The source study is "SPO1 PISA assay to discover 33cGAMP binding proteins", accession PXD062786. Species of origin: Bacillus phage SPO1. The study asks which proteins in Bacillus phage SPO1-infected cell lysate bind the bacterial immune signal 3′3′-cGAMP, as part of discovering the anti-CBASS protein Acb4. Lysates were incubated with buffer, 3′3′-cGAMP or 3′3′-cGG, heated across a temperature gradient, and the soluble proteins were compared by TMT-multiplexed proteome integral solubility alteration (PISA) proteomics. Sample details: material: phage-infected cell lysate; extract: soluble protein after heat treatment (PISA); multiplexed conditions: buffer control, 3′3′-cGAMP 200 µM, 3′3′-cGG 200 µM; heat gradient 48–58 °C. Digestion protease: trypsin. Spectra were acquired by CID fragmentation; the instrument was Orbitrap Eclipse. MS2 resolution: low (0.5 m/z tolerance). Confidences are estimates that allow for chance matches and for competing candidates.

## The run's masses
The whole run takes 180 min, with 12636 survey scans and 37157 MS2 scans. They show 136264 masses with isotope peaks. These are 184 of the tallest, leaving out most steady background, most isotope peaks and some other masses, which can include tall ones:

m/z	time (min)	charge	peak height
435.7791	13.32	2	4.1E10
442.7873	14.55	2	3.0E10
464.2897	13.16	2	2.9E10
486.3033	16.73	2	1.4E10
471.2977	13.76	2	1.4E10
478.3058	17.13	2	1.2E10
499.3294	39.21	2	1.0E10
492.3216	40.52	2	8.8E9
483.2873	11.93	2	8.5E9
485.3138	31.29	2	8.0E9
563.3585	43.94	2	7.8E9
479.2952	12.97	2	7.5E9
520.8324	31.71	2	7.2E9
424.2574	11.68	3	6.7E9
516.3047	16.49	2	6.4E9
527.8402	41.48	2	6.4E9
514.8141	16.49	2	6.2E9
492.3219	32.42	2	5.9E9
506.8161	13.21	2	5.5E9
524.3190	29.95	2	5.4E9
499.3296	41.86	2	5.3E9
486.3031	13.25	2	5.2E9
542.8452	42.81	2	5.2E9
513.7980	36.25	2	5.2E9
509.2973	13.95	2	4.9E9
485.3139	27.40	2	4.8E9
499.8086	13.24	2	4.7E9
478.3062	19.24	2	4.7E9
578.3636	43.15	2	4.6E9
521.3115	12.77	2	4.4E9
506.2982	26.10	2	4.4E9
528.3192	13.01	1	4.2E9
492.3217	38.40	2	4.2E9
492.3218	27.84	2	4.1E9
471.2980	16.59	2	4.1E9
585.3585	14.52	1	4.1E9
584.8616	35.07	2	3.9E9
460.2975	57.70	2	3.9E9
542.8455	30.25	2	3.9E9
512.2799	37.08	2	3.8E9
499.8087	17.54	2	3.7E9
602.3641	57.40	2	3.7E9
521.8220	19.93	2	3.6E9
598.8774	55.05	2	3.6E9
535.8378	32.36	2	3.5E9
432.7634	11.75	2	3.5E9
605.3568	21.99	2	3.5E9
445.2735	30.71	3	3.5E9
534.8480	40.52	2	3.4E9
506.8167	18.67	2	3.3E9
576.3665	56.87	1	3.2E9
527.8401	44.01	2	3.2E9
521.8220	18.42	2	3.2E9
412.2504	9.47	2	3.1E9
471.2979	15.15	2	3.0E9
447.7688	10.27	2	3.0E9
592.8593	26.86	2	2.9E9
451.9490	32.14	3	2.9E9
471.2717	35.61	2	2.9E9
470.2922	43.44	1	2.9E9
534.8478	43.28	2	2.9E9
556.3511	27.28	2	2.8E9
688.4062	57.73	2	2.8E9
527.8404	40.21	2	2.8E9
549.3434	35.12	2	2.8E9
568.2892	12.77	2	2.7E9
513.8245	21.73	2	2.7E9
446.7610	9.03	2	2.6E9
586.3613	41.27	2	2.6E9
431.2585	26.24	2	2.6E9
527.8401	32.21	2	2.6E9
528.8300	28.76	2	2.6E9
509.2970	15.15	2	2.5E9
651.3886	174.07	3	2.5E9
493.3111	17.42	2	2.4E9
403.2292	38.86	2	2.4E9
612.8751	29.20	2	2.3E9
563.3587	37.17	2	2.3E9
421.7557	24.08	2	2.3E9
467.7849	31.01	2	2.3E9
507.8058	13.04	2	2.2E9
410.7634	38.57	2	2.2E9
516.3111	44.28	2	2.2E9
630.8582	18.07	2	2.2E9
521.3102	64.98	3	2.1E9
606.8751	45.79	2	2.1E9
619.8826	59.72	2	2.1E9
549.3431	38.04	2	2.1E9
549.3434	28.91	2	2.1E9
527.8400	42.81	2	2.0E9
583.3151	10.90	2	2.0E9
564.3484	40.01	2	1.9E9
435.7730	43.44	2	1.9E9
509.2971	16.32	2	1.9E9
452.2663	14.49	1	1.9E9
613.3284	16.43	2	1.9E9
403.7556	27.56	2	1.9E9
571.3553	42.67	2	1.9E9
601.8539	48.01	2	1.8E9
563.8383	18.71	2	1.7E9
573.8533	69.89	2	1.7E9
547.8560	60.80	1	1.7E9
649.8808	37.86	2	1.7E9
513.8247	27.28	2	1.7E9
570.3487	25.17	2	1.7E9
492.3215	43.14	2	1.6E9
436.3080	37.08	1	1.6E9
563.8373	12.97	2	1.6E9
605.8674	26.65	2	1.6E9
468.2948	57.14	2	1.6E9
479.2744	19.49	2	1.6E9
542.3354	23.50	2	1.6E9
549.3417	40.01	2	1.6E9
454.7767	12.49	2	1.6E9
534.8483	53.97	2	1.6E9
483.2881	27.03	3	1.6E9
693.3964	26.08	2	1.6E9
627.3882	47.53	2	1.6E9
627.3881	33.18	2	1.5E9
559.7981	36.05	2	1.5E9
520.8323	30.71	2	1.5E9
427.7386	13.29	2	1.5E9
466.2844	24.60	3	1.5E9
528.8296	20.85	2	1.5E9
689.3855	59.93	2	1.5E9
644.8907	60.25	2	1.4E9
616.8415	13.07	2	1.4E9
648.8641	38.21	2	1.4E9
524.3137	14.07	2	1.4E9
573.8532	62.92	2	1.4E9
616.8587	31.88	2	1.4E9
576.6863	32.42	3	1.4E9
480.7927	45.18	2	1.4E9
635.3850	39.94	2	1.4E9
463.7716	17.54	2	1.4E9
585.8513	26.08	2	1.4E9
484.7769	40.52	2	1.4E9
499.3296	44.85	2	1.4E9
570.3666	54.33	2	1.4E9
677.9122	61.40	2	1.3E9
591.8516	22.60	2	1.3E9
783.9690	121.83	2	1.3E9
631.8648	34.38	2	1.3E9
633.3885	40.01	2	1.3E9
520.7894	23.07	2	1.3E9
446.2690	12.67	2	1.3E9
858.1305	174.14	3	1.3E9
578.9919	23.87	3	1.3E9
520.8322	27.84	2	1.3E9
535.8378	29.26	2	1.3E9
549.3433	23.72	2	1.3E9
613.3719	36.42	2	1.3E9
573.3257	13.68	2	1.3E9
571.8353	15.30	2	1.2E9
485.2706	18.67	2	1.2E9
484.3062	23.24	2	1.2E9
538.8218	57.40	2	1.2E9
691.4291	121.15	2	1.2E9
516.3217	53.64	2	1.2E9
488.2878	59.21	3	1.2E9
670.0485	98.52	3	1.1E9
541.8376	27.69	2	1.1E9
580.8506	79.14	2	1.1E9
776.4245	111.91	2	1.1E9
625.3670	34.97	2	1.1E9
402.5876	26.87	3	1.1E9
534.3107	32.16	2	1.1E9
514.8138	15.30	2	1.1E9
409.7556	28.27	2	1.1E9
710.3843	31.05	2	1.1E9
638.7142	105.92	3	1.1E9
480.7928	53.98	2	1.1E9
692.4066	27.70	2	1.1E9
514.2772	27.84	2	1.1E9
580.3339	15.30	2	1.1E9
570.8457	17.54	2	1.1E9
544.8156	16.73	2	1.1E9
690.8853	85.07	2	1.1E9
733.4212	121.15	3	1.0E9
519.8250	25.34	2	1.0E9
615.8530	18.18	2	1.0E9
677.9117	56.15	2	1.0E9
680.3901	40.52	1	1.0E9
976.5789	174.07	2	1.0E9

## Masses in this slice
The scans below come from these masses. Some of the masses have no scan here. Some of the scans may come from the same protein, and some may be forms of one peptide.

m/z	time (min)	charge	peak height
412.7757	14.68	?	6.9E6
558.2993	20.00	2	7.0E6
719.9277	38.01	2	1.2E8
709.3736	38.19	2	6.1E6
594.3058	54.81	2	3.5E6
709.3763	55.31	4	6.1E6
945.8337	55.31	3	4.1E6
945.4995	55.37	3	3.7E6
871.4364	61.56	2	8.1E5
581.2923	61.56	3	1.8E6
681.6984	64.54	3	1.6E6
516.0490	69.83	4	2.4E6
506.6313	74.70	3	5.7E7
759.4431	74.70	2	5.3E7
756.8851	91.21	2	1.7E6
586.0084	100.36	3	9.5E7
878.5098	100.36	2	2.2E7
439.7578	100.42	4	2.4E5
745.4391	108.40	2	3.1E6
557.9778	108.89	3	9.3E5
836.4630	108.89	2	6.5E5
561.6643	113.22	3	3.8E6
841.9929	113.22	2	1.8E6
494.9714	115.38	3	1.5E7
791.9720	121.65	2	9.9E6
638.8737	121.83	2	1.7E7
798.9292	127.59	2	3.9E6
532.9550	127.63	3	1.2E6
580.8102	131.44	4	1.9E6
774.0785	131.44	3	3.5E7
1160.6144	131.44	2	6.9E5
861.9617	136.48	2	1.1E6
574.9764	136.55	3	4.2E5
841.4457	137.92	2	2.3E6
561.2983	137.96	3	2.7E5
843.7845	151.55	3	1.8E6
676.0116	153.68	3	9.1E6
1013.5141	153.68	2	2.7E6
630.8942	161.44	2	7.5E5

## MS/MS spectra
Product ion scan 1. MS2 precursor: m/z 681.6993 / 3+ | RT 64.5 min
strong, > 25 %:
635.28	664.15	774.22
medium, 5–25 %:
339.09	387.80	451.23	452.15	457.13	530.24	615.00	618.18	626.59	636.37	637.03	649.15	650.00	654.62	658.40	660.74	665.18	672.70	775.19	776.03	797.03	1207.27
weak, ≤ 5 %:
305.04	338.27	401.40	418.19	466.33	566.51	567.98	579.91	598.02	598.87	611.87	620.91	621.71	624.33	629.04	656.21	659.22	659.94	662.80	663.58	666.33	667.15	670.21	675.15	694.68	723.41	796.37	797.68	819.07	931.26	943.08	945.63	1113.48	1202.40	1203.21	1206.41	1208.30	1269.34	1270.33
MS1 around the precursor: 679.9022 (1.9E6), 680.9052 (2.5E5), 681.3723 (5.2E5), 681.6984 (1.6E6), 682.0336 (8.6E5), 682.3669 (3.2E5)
Fragment ions:
| m/z | ion |
|---|---|
| 451.23 | y1 +K(tmtpro) |
| 635.28 | y8^2+ |
| 774.22 | b4 |
| 387.80 | b4^2+ |
| 723.41 | b10^2+ |
| 626.59 | y8-H2O^2+ |
| 530.24 | y6^2+ or b2-NH3 |
| 452.15 | y1 13C |
| 775.19 | b4 13C |
Hits: {"(tmtpro)-QNQVPLQEM(ox)GM(ox)K(tmtpro)": "confident"}

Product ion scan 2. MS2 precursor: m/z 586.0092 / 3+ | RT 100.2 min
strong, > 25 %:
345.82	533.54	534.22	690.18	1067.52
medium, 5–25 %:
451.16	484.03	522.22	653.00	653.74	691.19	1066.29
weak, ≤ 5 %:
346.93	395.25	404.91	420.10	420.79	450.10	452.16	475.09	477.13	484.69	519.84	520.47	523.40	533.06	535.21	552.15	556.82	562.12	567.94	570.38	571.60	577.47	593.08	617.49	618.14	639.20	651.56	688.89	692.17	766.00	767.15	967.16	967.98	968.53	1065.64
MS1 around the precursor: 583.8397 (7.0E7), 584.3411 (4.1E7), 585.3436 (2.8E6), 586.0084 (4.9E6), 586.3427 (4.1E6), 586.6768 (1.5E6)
Fragment ions:
| m/z | ion |
|---|---|
| 451.16 | y1 +K(tmtpro) |
| 522.22 | y2 +A |
| 690.18 | y4 +PA |
| 345.82 | y4^2+ |
| 395.25 | y5^2+ +V |
| 967.16 | b5 |
| 484.03 | b5^2+ |
| 1066.29 | b6 +V |
| 534.22 | b6^2+ |
| 653.74 | b9^2+ or y9-NH3^2+ |
| 452.16 | y1 13C |
| 523.40 | y2 13C |
| 691.19 | y4 13C |
| 967.98 | b5 13C |
Hits: {"(tmtpro)-ELYEQVPAAK(tmtpro)": "confident"}

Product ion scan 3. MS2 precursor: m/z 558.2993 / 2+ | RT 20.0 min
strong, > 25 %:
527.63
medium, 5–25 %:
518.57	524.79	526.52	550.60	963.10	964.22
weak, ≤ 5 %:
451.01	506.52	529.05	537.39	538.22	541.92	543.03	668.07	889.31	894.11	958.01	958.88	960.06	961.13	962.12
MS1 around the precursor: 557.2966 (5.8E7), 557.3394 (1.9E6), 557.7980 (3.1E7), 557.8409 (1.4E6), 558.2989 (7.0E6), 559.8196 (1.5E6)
Fragment ions: -
Hits: unassigned

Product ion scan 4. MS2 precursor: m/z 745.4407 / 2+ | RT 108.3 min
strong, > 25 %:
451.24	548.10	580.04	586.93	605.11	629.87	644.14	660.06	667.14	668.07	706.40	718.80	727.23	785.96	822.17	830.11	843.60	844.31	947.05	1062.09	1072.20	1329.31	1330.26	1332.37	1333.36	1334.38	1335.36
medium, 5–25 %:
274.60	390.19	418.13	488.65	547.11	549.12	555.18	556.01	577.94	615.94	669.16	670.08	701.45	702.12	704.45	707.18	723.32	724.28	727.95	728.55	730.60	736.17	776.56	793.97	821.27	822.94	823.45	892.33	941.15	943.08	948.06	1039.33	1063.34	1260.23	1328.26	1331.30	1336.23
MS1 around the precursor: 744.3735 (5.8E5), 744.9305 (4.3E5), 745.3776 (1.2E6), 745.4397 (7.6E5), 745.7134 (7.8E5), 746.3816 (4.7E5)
Fragment ions:
| m/z | ion |
|---|---|
| 451.24 | y1 +K(tmtpro) |
| 580.04 | y2 +E |
| 667.14 | y3 +S |
| 830.11 | y4 +Y |
| 943.08 | y5 +L |
| 1072.20 | y6 +E |
| 418.13 | b1 +(tmtpro)-I |
| 547.11 | b2 +E |
| 660.06 | b3 +L |
| 1039.33 | b6 +YSE |
| 892.33 | b5-H2O |
| 390.19 | a1 |
| 736.17 | parent-H2O^2+ |
Hits: {"(tmtpro)-IELYSEK(tmtpro)": "confident"}

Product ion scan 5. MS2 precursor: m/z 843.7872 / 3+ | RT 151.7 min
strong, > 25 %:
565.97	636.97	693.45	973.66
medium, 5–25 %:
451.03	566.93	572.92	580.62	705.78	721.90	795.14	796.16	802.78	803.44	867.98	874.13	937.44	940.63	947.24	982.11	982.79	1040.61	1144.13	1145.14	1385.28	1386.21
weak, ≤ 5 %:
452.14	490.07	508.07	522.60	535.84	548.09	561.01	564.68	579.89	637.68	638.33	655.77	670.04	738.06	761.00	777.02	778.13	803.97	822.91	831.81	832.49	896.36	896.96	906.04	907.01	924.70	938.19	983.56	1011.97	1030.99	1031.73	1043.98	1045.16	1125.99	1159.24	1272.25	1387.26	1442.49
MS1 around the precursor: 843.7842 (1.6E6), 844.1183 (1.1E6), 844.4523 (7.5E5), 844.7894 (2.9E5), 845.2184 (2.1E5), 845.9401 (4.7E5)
Fragment ions:
| m/z | ion |
|---|---|
| 451.03 | y1 +K(tmtpro) |
| 565.97 | y2 +D |
| 636.97 | y3 +A |
| 738.06 | y4 +T |
| 795.14 | y5 +G |
| 1144.13 | y8 +GYE |
| 761.00 | b4 |
| 874.13 | b5 +I |
| 1159.24 | b8 +GID |
| 1272.25 | b9 +L |
| 1385.28 | b10 +I |
| 693.45 | b10^2+ |
| 1442.49 | b11 +G |
| 721.90 | b11^2+ |
| 867.98 | b13^2+ +YE |
| 947.24 | b15^2+ +GT |
| 982.79 | b16^2+ +A |
| 548.09 | y2-H2O |
| 973.66 | b16-H2O^2+ |
| 452.14 | y1 13C |
| 566.93 | y2 13C |
| 796.16 | y5 13C |
Hits: {"(tmtpro)-NNNNIGIDLIGYEGTADK(tmtpro)": "confident"}

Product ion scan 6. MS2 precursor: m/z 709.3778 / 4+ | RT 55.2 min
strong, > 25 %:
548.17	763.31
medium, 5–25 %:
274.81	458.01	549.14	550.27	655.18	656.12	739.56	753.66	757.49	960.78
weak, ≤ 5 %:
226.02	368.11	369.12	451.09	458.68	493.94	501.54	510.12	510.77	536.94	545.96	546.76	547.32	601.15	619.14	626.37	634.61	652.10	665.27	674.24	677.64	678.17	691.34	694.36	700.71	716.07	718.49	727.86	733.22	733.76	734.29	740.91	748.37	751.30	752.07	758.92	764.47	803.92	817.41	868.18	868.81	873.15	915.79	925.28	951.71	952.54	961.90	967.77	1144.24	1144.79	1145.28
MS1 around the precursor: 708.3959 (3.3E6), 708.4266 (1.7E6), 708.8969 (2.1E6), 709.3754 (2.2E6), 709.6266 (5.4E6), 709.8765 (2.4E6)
Fragment ions:
| m/z | ion |
|---|---|
| 548.17 | y2 +PK(tmtpro) |
| 274.81 | y2^2+ |
| 619.14 | y3 +A |
| 458.01 | y6^2+ +PQA |
| 700.71 | y11^2+ |
| 757.49 | y12^2+ +N |
| 733.22 | b5 |
| 960.78 | b17^2+ |
| 1144.24 | b21^2+ |
| 915.79 | b16-H2O^2+ |
| 549.14 | y2 13C |
Hits: {"(tmtpro)-GQATAANTATENAQTNAPQAAPK(tmtpro)": "confident"}

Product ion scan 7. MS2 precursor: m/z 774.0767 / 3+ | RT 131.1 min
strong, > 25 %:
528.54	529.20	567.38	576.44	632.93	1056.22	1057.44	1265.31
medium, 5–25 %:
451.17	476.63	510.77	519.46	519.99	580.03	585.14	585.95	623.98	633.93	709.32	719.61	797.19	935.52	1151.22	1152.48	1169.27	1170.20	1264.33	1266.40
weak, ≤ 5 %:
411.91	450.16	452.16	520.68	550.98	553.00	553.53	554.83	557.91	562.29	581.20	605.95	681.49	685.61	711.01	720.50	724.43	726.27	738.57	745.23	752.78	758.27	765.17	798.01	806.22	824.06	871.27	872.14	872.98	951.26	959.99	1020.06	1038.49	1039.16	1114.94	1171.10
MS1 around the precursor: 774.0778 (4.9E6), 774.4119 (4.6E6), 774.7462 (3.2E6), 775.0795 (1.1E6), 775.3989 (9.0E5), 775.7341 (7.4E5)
Fragment ions:
| m/z | ion |
|---|---|
| 451.17 | y1 +K(tmtpro) |
| 580.03 | y2 +E |
| 709.32 | y3 +E |
| 872.14 | y4 +Y |
| 1056.22 | y6 +PS |
| 528.54 | y6^2+ |
| 1169.27 | y7 +L |
| 585.14 | y7^2+ |
| 1151.22 | b7 |
| 576.44 | b7^2+ |
| 1264.33 | b8 +L |
| 632.93 | b8^2+ |
| 935.52 | b13^2+ |
| 1039.16 | y6-NH3 |
| 1265.31 | y8-NH3 |
| 567.38 | b7-H2O^2+ |
| 797.19 | b11-H2O^2+ |
| 452.16 | y1 13C |
| 581.20 | y2 13C |
| 872.98 | y4 13C |
| 1170.20 | y7 13C |
| 1266.40 | y8-NH3 13C |
Hits: {"(tmtpro)-LEEM(ox)QSILPSYEEK(tmtpro)": "confident"}

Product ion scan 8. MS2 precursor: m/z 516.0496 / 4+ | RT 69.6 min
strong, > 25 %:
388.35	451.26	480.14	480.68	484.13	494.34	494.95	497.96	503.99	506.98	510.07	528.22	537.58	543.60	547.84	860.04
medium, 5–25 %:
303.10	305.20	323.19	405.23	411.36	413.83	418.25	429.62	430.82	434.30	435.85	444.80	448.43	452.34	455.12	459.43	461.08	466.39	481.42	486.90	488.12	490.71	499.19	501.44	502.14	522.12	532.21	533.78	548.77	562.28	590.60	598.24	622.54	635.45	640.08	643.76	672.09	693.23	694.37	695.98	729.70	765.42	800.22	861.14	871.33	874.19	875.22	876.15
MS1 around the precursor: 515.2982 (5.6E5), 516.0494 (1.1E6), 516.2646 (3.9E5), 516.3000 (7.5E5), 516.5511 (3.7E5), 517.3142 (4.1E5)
Fragment ions: -
Hits: unassigned

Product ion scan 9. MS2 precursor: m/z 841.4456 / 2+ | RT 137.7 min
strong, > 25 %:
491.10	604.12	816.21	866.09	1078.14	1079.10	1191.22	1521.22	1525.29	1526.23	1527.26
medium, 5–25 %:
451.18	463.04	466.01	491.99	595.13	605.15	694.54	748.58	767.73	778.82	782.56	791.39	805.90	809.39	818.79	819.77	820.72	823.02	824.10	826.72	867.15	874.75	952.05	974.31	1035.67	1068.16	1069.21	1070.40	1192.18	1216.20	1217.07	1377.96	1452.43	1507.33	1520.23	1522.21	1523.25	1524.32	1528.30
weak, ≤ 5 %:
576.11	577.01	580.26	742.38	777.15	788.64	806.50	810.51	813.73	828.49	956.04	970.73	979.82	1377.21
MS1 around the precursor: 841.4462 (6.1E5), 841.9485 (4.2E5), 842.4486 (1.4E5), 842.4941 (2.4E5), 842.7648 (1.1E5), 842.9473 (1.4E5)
Fragment ions:
| m/z | ion |
|---|---|
| 466.01 | y4 |
| 595.13 | y5 +E |
| 866.09 | y8 +GTI |
| 1078.14 | y10 +PD |
| 1191.22 | y11 +L |
| 491.10 | b1 +(tmtpro)-W |
| 604.12 | b2 +L |
| 816.21 | b4 +PD |
| 974.31 | b6 +GT |
| 1216.20 | b8 +IE |
| 577.01 | y5-H2O |
| 463.04 | a1 |
| 576.11 | a2 |
| 491.99 | b1 13C |
| 605.15 | b2 13C |
| 867.15 | y8 13C |
| 1079.10 | y10 13C |
| 1192.18 | y11 13C |
| 1217.07 | b8 13C |
Hits: {"(tmtpro)-WLPDGTIEYAGR": "confident"}

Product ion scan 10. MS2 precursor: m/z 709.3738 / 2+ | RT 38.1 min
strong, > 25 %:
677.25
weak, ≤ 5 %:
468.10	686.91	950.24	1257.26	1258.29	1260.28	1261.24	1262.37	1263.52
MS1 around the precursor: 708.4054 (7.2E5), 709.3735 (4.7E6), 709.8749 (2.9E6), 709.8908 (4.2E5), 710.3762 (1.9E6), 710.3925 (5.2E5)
Fragment ions: -
Hits: {"(tmtpro)-YVM(ox)SVGATNR": "tentative"}

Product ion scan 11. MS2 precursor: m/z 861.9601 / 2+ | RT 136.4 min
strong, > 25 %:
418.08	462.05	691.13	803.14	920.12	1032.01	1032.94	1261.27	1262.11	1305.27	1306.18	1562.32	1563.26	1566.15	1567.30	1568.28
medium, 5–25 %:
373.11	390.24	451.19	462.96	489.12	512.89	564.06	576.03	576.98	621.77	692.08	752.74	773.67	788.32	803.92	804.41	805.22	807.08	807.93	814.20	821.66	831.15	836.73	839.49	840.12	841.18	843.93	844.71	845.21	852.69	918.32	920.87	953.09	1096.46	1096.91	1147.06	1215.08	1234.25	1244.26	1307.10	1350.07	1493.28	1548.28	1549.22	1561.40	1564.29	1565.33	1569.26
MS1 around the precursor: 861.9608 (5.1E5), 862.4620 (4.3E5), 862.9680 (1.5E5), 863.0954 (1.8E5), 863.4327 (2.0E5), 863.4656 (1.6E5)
Fragment ions:
| m/z | ion |
|---|---|
| 462.05 | y4 |
| 803.14 | y7 +ILD |
| 918.32 | y8 +D |
| 1234.25 | y11 +SDN |
| 1305.27 | y12 +A |
| 418.08 | b1 +(tmtpro)-I |
| 489.12 | b2 +A |
| 576.03 | b3 +S |
| 691.13 | b4 +D |
| 805.22 | b5 +N |
| 920.12 | b6 +D |
| 1261.27 | b9 +ILD |
| 788.32 | b5-NH3 |
| 390.24 | a1 |
| 852.69 | parent-H2O^2+ |
| 462.96 | y4 13C |
| 692.08 | b4 13C |
| 1262.11 | b9 13C |
| 1306.18 | y12 13C |
Hits: {"(tmtpro)-IASDNDILDSISR": "confident"}

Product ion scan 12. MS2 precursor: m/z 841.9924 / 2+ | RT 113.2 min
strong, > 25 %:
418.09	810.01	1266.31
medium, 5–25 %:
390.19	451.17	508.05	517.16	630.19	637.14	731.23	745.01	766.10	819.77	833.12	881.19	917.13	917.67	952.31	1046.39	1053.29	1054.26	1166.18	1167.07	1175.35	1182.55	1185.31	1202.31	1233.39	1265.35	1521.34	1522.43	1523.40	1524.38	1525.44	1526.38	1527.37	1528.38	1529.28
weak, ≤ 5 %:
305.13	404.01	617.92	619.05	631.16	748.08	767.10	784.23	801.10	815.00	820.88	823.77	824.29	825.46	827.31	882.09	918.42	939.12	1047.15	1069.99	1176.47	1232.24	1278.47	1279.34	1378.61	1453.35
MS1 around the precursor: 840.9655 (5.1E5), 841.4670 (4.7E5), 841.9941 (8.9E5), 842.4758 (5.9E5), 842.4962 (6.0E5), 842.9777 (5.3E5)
Fragment ions:
| m/z | ion |
|---|---|
| 451.17 | y1 +K(tmtpro) |
| 508.05 | y2 +G |
| 637.14 | y3 +E |
| 766.10 | y4 +E |
| 881.19 | y5 +D |
| 952.31 | y6 +A |
| 1053.29 | y7 +T |
| 1166.18 | y8 +L |
| 1265.35 | y9 +V |
| 418.09 | b1 +(tmtpro)-L |
| 517.16 | b2 +V |
| 630.19 | b3 +L |
| 731.23 | b4 +T |
| 917.13 | b6 +AD |
| 1046.39 | b7 +E |
| 1175.35 | b8 +E |
| 1232.24 | b9 +G |
| 748.08 | y4-H2O |
| 784.23 | b5-H2O |
| 390.19 | a1 |
| 631.16 | b3 13C |
| 767.10 | y4 13C |
| 882.09 | y5 13C |
| 1054.26 | y7 13C |
| 1167.07 | y8 13C |
| 1176.47 | b8 13C |
Hits: {"(tmtpro)-LVLTADEEGK(tmtpro)": "confident"}

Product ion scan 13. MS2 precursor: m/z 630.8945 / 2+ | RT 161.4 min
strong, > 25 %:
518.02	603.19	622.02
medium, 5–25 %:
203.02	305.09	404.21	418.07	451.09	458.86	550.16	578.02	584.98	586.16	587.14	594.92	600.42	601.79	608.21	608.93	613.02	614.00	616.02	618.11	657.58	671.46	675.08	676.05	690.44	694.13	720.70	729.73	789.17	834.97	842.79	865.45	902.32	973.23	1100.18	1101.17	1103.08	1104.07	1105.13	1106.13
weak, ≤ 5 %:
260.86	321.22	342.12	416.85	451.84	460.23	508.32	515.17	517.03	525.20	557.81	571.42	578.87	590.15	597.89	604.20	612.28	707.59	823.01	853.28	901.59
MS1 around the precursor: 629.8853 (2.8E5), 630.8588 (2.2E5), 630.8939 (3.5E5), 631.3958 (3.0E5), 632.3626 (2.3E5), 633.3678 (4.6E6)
Fragment ions:
| m/z | ion |
|---|---|
| 418.07 | b1 +(tmtpro)-I |
| 676.05 | b3 +EE |
| 789.17 | b4 +L |
| 902.32 | b5 +I |
| 973.23 | b6 +A |
| 622.02 | parent-H2O^2+ |
Hits: {"(tmtpro)-IEELIAIR": "fairly confident"}

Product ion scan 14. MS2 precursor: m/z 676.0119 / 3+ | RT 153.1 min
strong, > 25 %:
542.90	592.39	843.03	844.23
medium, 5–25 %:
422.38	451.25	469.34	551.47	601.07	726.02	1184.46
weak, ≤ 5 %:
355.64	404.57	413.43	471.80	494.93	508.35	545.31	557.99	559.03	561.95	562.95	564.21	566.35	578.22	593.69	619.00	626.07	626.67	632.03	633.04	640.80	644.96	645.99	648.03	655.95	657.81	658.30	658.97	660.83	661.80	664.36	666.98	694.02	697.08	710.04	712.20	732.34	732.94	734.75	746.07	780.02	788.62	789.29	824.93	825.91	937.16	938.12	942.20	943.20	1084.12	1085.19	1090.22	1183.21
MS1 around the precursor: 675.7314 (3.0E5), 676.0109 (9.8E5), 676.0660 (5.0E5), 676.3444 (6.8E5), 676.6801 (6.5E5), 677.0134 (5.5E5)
Fragment ions:
| m/z | ion |
|---|---|
| 557.99 | y4 |
| 644.96 | y5 +S |
| 843.03 | y7 +PT |
| 422.38 | y7^2+ |
| 942.20 | y8 +V |
| 937.16 | b5 |
| 469.34 | b5^2+ |
| 1084.12 | b6 +F |
| 542.90 | b6^2+ |
| 1183.21 | b7 +V |
| 592.39 | b7^2+ |
| 601.07 | y10-NH3^2+ or y10-H2O^2+ |
| 938.12 | b5 13C |
| 1085.19 | b6 13C |
Hits: {"(tmtpro)-VQEFEFVPTSGYYR": "confident"}

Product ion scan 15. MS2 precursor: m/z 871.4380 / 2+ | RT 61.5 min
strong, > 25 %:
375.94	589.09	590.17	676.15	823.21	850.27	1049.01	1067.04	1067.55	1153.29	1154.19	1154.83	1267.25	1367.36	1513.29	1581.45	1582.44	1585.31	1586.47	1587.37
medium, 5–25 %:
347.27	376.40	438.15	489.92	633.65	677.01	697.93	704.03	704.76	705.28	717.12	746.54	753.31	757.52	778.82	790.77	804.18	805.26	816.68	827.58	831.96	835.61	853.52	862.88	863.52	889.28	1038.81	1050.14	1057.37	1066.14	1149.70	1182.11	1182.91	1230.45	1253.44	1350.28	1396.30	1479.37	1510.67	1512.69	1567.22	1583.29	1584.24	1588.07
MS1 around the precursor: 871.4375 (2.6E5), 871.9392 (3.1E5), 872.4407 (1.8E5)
Fragment ions:
| m/z | ion |
|---|---|
| 589.09 | y5 |
| 704.03 | y6 +D |
| 375.94 | b1 +(tmtpro)-A |
| 676.15 | b4 +NAD |
| 804.18 | b5 +Q |
| 1153.29 | b8 +AYD |
| 677.01 | b4 13C |
Hits: {"(tmtpro)-ANADQAYDLETAR": "fairly confident"}

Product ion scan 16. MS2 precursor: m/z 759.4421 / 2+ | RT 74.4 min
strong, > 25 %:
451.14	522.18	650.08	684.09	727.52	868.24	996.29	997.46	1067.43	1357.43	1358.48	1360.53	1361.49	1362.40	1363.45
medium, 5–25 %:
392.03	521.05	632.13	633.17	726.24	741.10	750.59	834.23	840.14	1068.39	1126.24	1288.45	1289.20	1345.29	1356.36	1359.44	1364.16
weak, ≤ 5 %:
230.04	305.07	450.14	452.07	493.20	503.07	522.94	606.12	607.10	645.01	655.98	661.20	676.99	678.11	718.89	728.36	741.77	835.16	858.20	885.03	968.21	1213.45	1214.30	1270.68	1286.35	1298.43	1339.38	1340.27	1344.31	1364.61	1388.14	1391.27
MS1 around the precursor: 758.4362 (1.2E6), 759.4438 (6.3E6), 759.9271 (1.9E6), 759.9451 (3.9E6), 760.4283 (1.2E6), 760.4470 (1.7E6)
Fragment ions:
| m/z | ion |
|---|---|
| 451.14 | y1 +K(tmtpro) |
| 522.18 | y2 +A |
| 650.08 | y3 +Q |
| 834.23 | y5 +AL |
| 392.03 | b1 +(tmtpro)-S |
| 521.05 | b2 +E |
| 684.09 | b3 +Y |
| 868.24 | b5 +AL |
| 996.29 | b6 +Q |
| 1067.43 | b7 +A |
| 632.13 | y3-H2O |
| 633.17 | y3-NH3 |
| 503.07 | b2-H2O |
| 493.20 | a2 |
| 452.07 | y1 13C |
| 835.16 | y5 13C |
| 1068.39 | b7 13C |
Hits: {"(tmtpro)-SEYALQAK(tmtpro)": "confident"}

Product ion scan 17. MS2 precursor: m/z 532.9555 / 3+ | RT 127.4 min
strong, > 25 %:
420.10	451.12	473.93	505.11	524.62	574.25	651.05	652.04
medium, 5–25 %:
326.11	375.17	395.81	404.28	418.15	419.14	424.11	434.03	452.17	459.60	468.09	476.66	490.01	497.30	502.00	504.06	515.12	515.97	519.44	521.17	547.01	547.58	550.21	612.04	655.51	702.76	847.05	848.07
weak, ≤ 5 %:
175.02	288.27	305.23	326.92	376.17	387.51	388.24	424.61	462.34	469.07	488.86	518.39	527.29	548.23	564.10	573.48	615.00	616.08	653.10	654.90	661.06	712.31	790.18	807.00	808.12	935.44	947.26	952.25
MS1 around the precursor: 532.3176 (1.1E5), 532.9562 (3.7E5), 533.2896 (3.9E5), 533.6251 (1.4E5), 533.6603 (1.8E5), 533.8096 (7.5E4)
Fragment ions:
| m/z | ion |
|---|---|
| 175.02 | y1 +R |
| 375.17 | y3 +SI |
| 504.06 | y4 +E |
| 651.05 | y5 +F |
| 404.28 | y7^2+ +GV |
| 497.30 | y9^2+ +GE |
| 418.15 | b1 +(tmtpro)-L |
| 790.18 | b5 |
| 847.05 | b6 +G |
| 424.11 | b6^2+ |
| 473.93 | b7^2+ +V |
| 547.58 | b8^2+ +F |
| 612.04 | b9^2+ +E |
| 459.60 | y8-H2O^2+ |
| 848.07 | b6 13C |
Hits: {"(tmtpro)-LEGGEGVFESIR": "confident"}

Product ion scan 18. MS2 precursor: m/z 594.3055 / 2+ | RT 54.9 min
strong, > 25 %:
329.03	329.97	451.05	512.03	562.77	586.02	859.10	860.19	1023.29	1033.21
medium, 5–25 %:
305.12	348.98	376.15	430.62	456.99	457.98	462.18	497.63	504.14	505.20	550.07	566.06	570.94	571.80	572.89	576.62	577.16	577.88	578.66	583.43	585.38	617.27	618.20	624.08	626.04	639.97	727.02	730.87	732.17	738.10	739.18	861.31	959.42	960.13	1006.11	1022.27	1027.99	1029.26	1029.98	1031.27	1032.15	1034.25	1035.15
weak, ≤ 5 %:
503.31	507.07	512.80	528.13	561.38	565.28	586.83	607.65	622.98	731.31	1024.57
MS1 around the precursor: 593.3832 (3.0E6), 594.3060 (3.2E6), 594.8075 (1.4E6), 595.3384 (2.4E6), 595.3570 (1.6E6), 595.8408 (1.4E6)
Fragment ions:
| m/z | ion |
|---|---|
| 329.03 | y2 +YM(ox) |
| 456.99 | y3 +Q |
| 570.94 | y4 +N |
| 376.15 | b1 +(tmtpro)-A |
| 504.14 | b2 +Q |
| 617.27 | b3 +L |
| 731.31 | b4 +N |
| 859.10 | b5 +Q |
| 1022.27 | b6 +Y |
| 585.38 | parent-H2O^2+ |
| 586.02 | parent-NH3^2+ |
| 571.80 | y4 13C |
Hits: {"(tmtpro)-AQLNQYM(ox)": "confident"}

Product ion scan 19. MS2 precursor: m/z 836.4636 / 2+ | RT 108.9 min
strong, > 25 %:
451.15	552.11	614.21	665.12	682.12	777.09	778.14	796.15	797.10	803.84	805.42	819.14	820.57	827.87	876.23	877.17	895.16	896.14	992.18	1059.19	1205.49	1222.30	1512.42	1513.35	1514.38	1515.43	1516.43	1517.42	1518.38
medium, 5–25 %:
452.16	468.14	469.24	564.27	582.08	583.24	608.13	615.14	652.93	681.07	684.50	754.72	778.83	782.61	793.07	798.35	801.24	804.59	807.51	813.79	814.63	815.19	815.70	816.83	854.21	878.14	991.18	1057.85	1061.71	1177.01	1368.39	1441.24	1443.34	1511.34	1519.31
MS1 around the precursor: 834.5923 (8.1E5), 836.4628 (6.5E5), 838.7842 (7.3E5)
Fragment ions:
| m/z | ion |
|---|---|
| 451.15 | y1 +K(tmtpro) |
| 614.21 | y2 +Y |
| 777.09 | y3 +Y |
| 876.23 | y4 +V |
| 991.18 | y5 +D |
| 468.14 | b1 +(tmtpro)-Y |
| 582.08 | b2 +N |
| 681.07 | b3 +V |
| 796.15 | b4 +D |
| 895.16 | b5 +V |
| 564.27 | b2-H2O |
| 877.17 | b5-H2O |
| 452.16 | y1 13C |
| 583.24 | b2 13C |
| 615.14 | y2 13C |
| 878.14 | b5-H2O 13C |
Hits: {"(tmtpro)-YNVDVYYK(tmtpro)": "confident"}

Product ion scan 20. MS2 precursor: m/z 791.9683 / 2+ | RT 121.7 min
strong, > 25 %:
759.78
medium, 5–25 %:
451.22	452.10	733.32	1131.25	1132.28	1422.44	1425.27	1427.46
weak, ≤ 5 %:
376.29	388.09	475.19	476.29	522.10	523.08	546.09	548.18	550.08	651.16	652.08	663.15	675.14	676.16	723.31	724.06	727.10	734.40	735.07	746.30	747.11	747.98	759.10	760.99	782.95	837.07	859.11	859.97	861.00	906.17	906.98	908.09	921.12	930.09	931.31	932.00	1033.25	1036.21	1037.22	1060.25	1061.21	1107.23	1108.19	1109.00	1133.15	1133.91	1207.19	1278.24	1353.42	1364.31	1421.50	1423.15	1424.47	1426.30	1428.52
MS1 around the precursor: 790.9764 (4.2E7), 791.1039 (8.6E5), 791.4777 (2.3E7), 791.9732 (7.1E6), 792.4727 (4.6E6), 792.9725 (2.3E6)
Fragment ions:
| m/z | ion |
|---|---|
| 451.22 | y1 +K(tmtpro) |
| 663.15 | y3 +LV |
| 921.12 | y5 +EE |
| 1131.25 | y7 +PI |
Hits: {"(tmtpro)-M(ox)PIEELVK(tmtpro)": "fairly confident"}

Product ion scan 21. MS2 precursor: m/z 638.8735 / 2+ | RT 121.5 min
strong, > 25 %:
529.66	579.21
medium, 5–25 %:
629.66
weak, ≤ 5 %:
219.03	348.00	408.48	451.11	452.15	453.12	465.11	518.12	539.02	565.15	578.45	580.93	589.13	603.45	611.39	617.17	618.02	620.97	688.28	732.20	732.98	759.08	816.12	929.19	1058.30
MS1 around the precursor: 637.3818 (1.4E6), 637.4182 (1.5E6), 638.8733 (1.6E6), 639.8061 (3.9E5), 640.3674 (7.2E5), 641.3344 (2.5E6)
Fragment ions:
| m/z | ion |
|---|---|
| 617.17 | b3 +(tmtpro)-ALQ |
| 759.08 | b5 +AA |
| 929.19 | b7 +GL |
| 1058.30 | b8 +E |
| 629.66 | parent-H2O^2+ |
| 618.02 | b3 13C |
Hits: {"(tmtpro)-ALQAAGLEVT": "fairly confident"}

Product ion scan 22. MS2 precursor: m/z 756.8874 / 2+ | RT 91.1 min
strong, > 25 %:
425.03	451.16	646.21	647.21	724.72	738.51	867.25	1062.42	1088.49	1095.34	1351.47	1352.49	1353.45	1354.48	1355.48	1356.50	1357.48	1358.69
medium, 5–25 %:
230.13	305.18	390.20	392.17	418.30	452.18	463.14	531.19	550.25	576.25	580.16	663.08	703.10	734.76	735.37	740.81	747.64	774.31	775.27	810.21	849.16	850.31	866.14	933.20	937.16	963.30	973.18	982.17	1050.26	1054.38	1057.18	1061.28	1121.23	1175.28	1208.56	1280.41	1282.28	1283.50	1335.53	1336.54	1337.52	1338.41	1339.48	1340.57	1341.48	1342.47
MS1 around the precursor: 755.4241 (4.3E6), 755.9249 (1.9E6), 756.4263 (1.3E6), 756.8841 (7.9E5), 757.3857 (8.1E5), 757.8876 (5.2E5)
Fragment ions:
| m/z | ion |
|---|---|
| 425.03 | y3 +SYR |
| 703.10 | y5 +YD |
| 866.14 | y6 +Y |
| 937.16 | y7 +A |
| 1050.26 | y8 +L |
| 392.17 | b1 +(tmtpro)-S |
| 463.14 | b2 +A |
| 576.25 | b3 +L |
| 647.21 | b4 +A |
| 810.21 | b5 +Y |
| 1088.49 | b7 +YD |
| 849.16 | y6-NH3 |
| 747.64 | parent-H2O^2+ |
| 850.31 | y6-NH3 13C |
Hits: {"(tmtpro)-SALAYYDSYR": "confident"}

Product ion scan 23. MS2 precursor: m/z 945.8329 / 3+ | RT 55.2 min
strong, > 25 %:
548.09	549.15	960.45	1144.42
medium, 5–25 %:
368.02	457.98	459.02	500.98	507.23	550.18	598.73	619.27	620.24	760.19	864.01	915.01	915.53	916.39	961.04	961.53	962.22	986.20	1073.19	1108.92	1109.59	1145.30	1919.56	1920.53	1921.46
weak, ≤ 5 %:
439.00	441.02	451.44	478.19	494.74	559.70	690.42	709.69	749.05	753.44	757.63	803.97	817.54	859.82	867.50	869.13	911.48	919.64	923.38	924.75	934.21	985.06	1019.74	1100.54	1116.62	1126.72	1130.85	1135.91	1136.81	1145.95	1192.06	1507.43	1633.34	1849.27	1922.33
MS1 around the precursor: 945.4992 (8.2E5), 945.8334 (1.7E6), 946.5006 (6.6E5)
Fragment ions:
| m/z | ion |
|---|---|
| 548.09 | y2 +PK(tmtpro) |
| 619.27 | y3 +A |
| 690.42 | y4 +A |
| 915.53 | y6 +PQ |
| 457.98 | y6^2+ |
| 1100.54 | y8 +NA |
| 753.44 | b13^2+ |
| 817.54 | b14^2+ +Q |
| 924.75 | b16^2+ +TN |
| 960.45 | b17^2+ +A |
| 1108.92 | b20^2+ +PQA |
| 1144.42 | b21^2+ +A |
| 864.01 | y14-H2O^2+ |
| 916.39 | b16-H2O^2+ or b16-NH3^2+ |
| 549.15 | y2 13C |
| 620.24 | y3 13C |
Hits: {"(tmtpro)-GQATAANTATENAQTNAPQAAPK(tmtpro) via the M+1 peak": "confident"}

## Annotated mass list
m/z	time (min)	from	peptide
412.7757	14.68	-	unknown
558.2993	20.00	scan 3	unknown
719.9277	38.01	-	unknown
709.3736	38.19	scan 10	(tmtpro)-YVM(ox)SVGATNR (uncertain)
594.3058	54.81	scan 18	(tmtpro)-AQLNQYM(ox)
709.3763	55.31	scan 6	(tmtpro)-GQATAANTATENAQTNAPQAAPK(tmtpro)
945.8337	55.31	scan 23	(tmtpro)-GQATAANTATENAQTNAPQAAPK(tmtpro) via the M+1 peak
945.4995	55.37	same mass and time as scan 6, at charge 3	(tmtpro)-GQATAANTATENAQTNAPQAAPK(tmtpro)
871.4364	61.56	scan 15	(tmtpro)-ANADQAYDLETAR
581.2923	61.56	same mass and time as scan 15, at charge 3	(tmtpro)-ANADQAYDLETAR
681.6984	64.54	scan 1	(tmtpro)-QNQVPLQEM(ox)GM(ox)K(tmtpro)
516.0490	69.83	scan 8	unknown
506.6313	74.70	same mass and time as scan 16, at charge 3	(tmtpro)-SEYALQAK(tmtpro)
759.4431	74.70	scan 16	(tmtpro)-SEYALQAK(tmtpro)
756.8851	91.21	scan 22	(tmtpro)-SALAYYDSYR
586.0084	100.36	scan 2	(tmtpro)-ELYEQVPAAK(tmtpro)
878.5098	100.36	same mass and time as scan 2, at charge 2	(tmtpro)-ELYEQVPAAK(tmtpro)
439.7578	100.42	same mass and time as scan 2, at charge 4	(tmtpro)-ELYEQVPAAK(tmtpro)
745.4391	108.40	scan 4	(tmtpro)-IELYSEK(tmtpro)
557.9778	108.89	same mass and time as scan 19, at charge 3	(tmtpro)-YNVDVYYK(tmtpro)
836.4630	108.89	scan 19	(tmtpro)-YNVDVYYK(tmtpro)
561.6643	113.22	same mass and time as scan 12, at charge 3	(tmtpro)-LVLTADEEGK(tmtpro)
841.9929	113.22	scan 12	(tmtpro)-LVLTADEEGK(tmtpro)
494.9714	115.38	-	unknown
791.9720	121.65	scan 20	(tmtpro)-M(ox)PIEELVK(tmtpro)
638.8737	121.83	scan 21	(tmtpro)-ALQAAGLEVT
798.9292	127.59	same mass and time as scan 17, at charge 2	(tmtpro)-LEGGEGVFESIR
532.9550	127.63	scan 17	(tmtpro)-LEGGEGVFESIR
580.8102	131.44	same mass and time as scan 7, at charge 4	(tmtpro)-LEEM(ox)QSILPSYEEK(tmtpro)
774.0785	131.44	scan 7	(tmtpro)-LEEM(ox)QSILPSYEEK(tmtpro)
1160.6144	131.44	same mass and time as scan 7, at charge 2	(tmtpro)-LEEM(ox)QSILPSYEEK(tmtpro)
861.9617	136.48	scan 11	(tmtpro)-IASDNDILDSISR
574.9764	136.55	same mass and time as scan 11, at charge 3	(tmtpro)-IASDNDILDSISR
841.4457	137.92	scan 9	(tmtpro)-WLPDGTIEYAGR
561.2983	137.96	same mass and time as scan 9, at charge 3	(tmtpro)-WLPDGTIEYAGR
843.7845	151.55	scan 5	(tmtpro)-NNNNIGIDLIGYEGTADK(tmtpro)
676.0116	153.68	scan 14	(tmtpro)-VQEFEFVPTSGYYR
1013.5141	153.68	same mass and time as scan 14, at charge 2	(tmtpro)-VQEFEFVPTSGYYR
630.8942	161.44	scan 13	(tmtpro)-IEELIAIR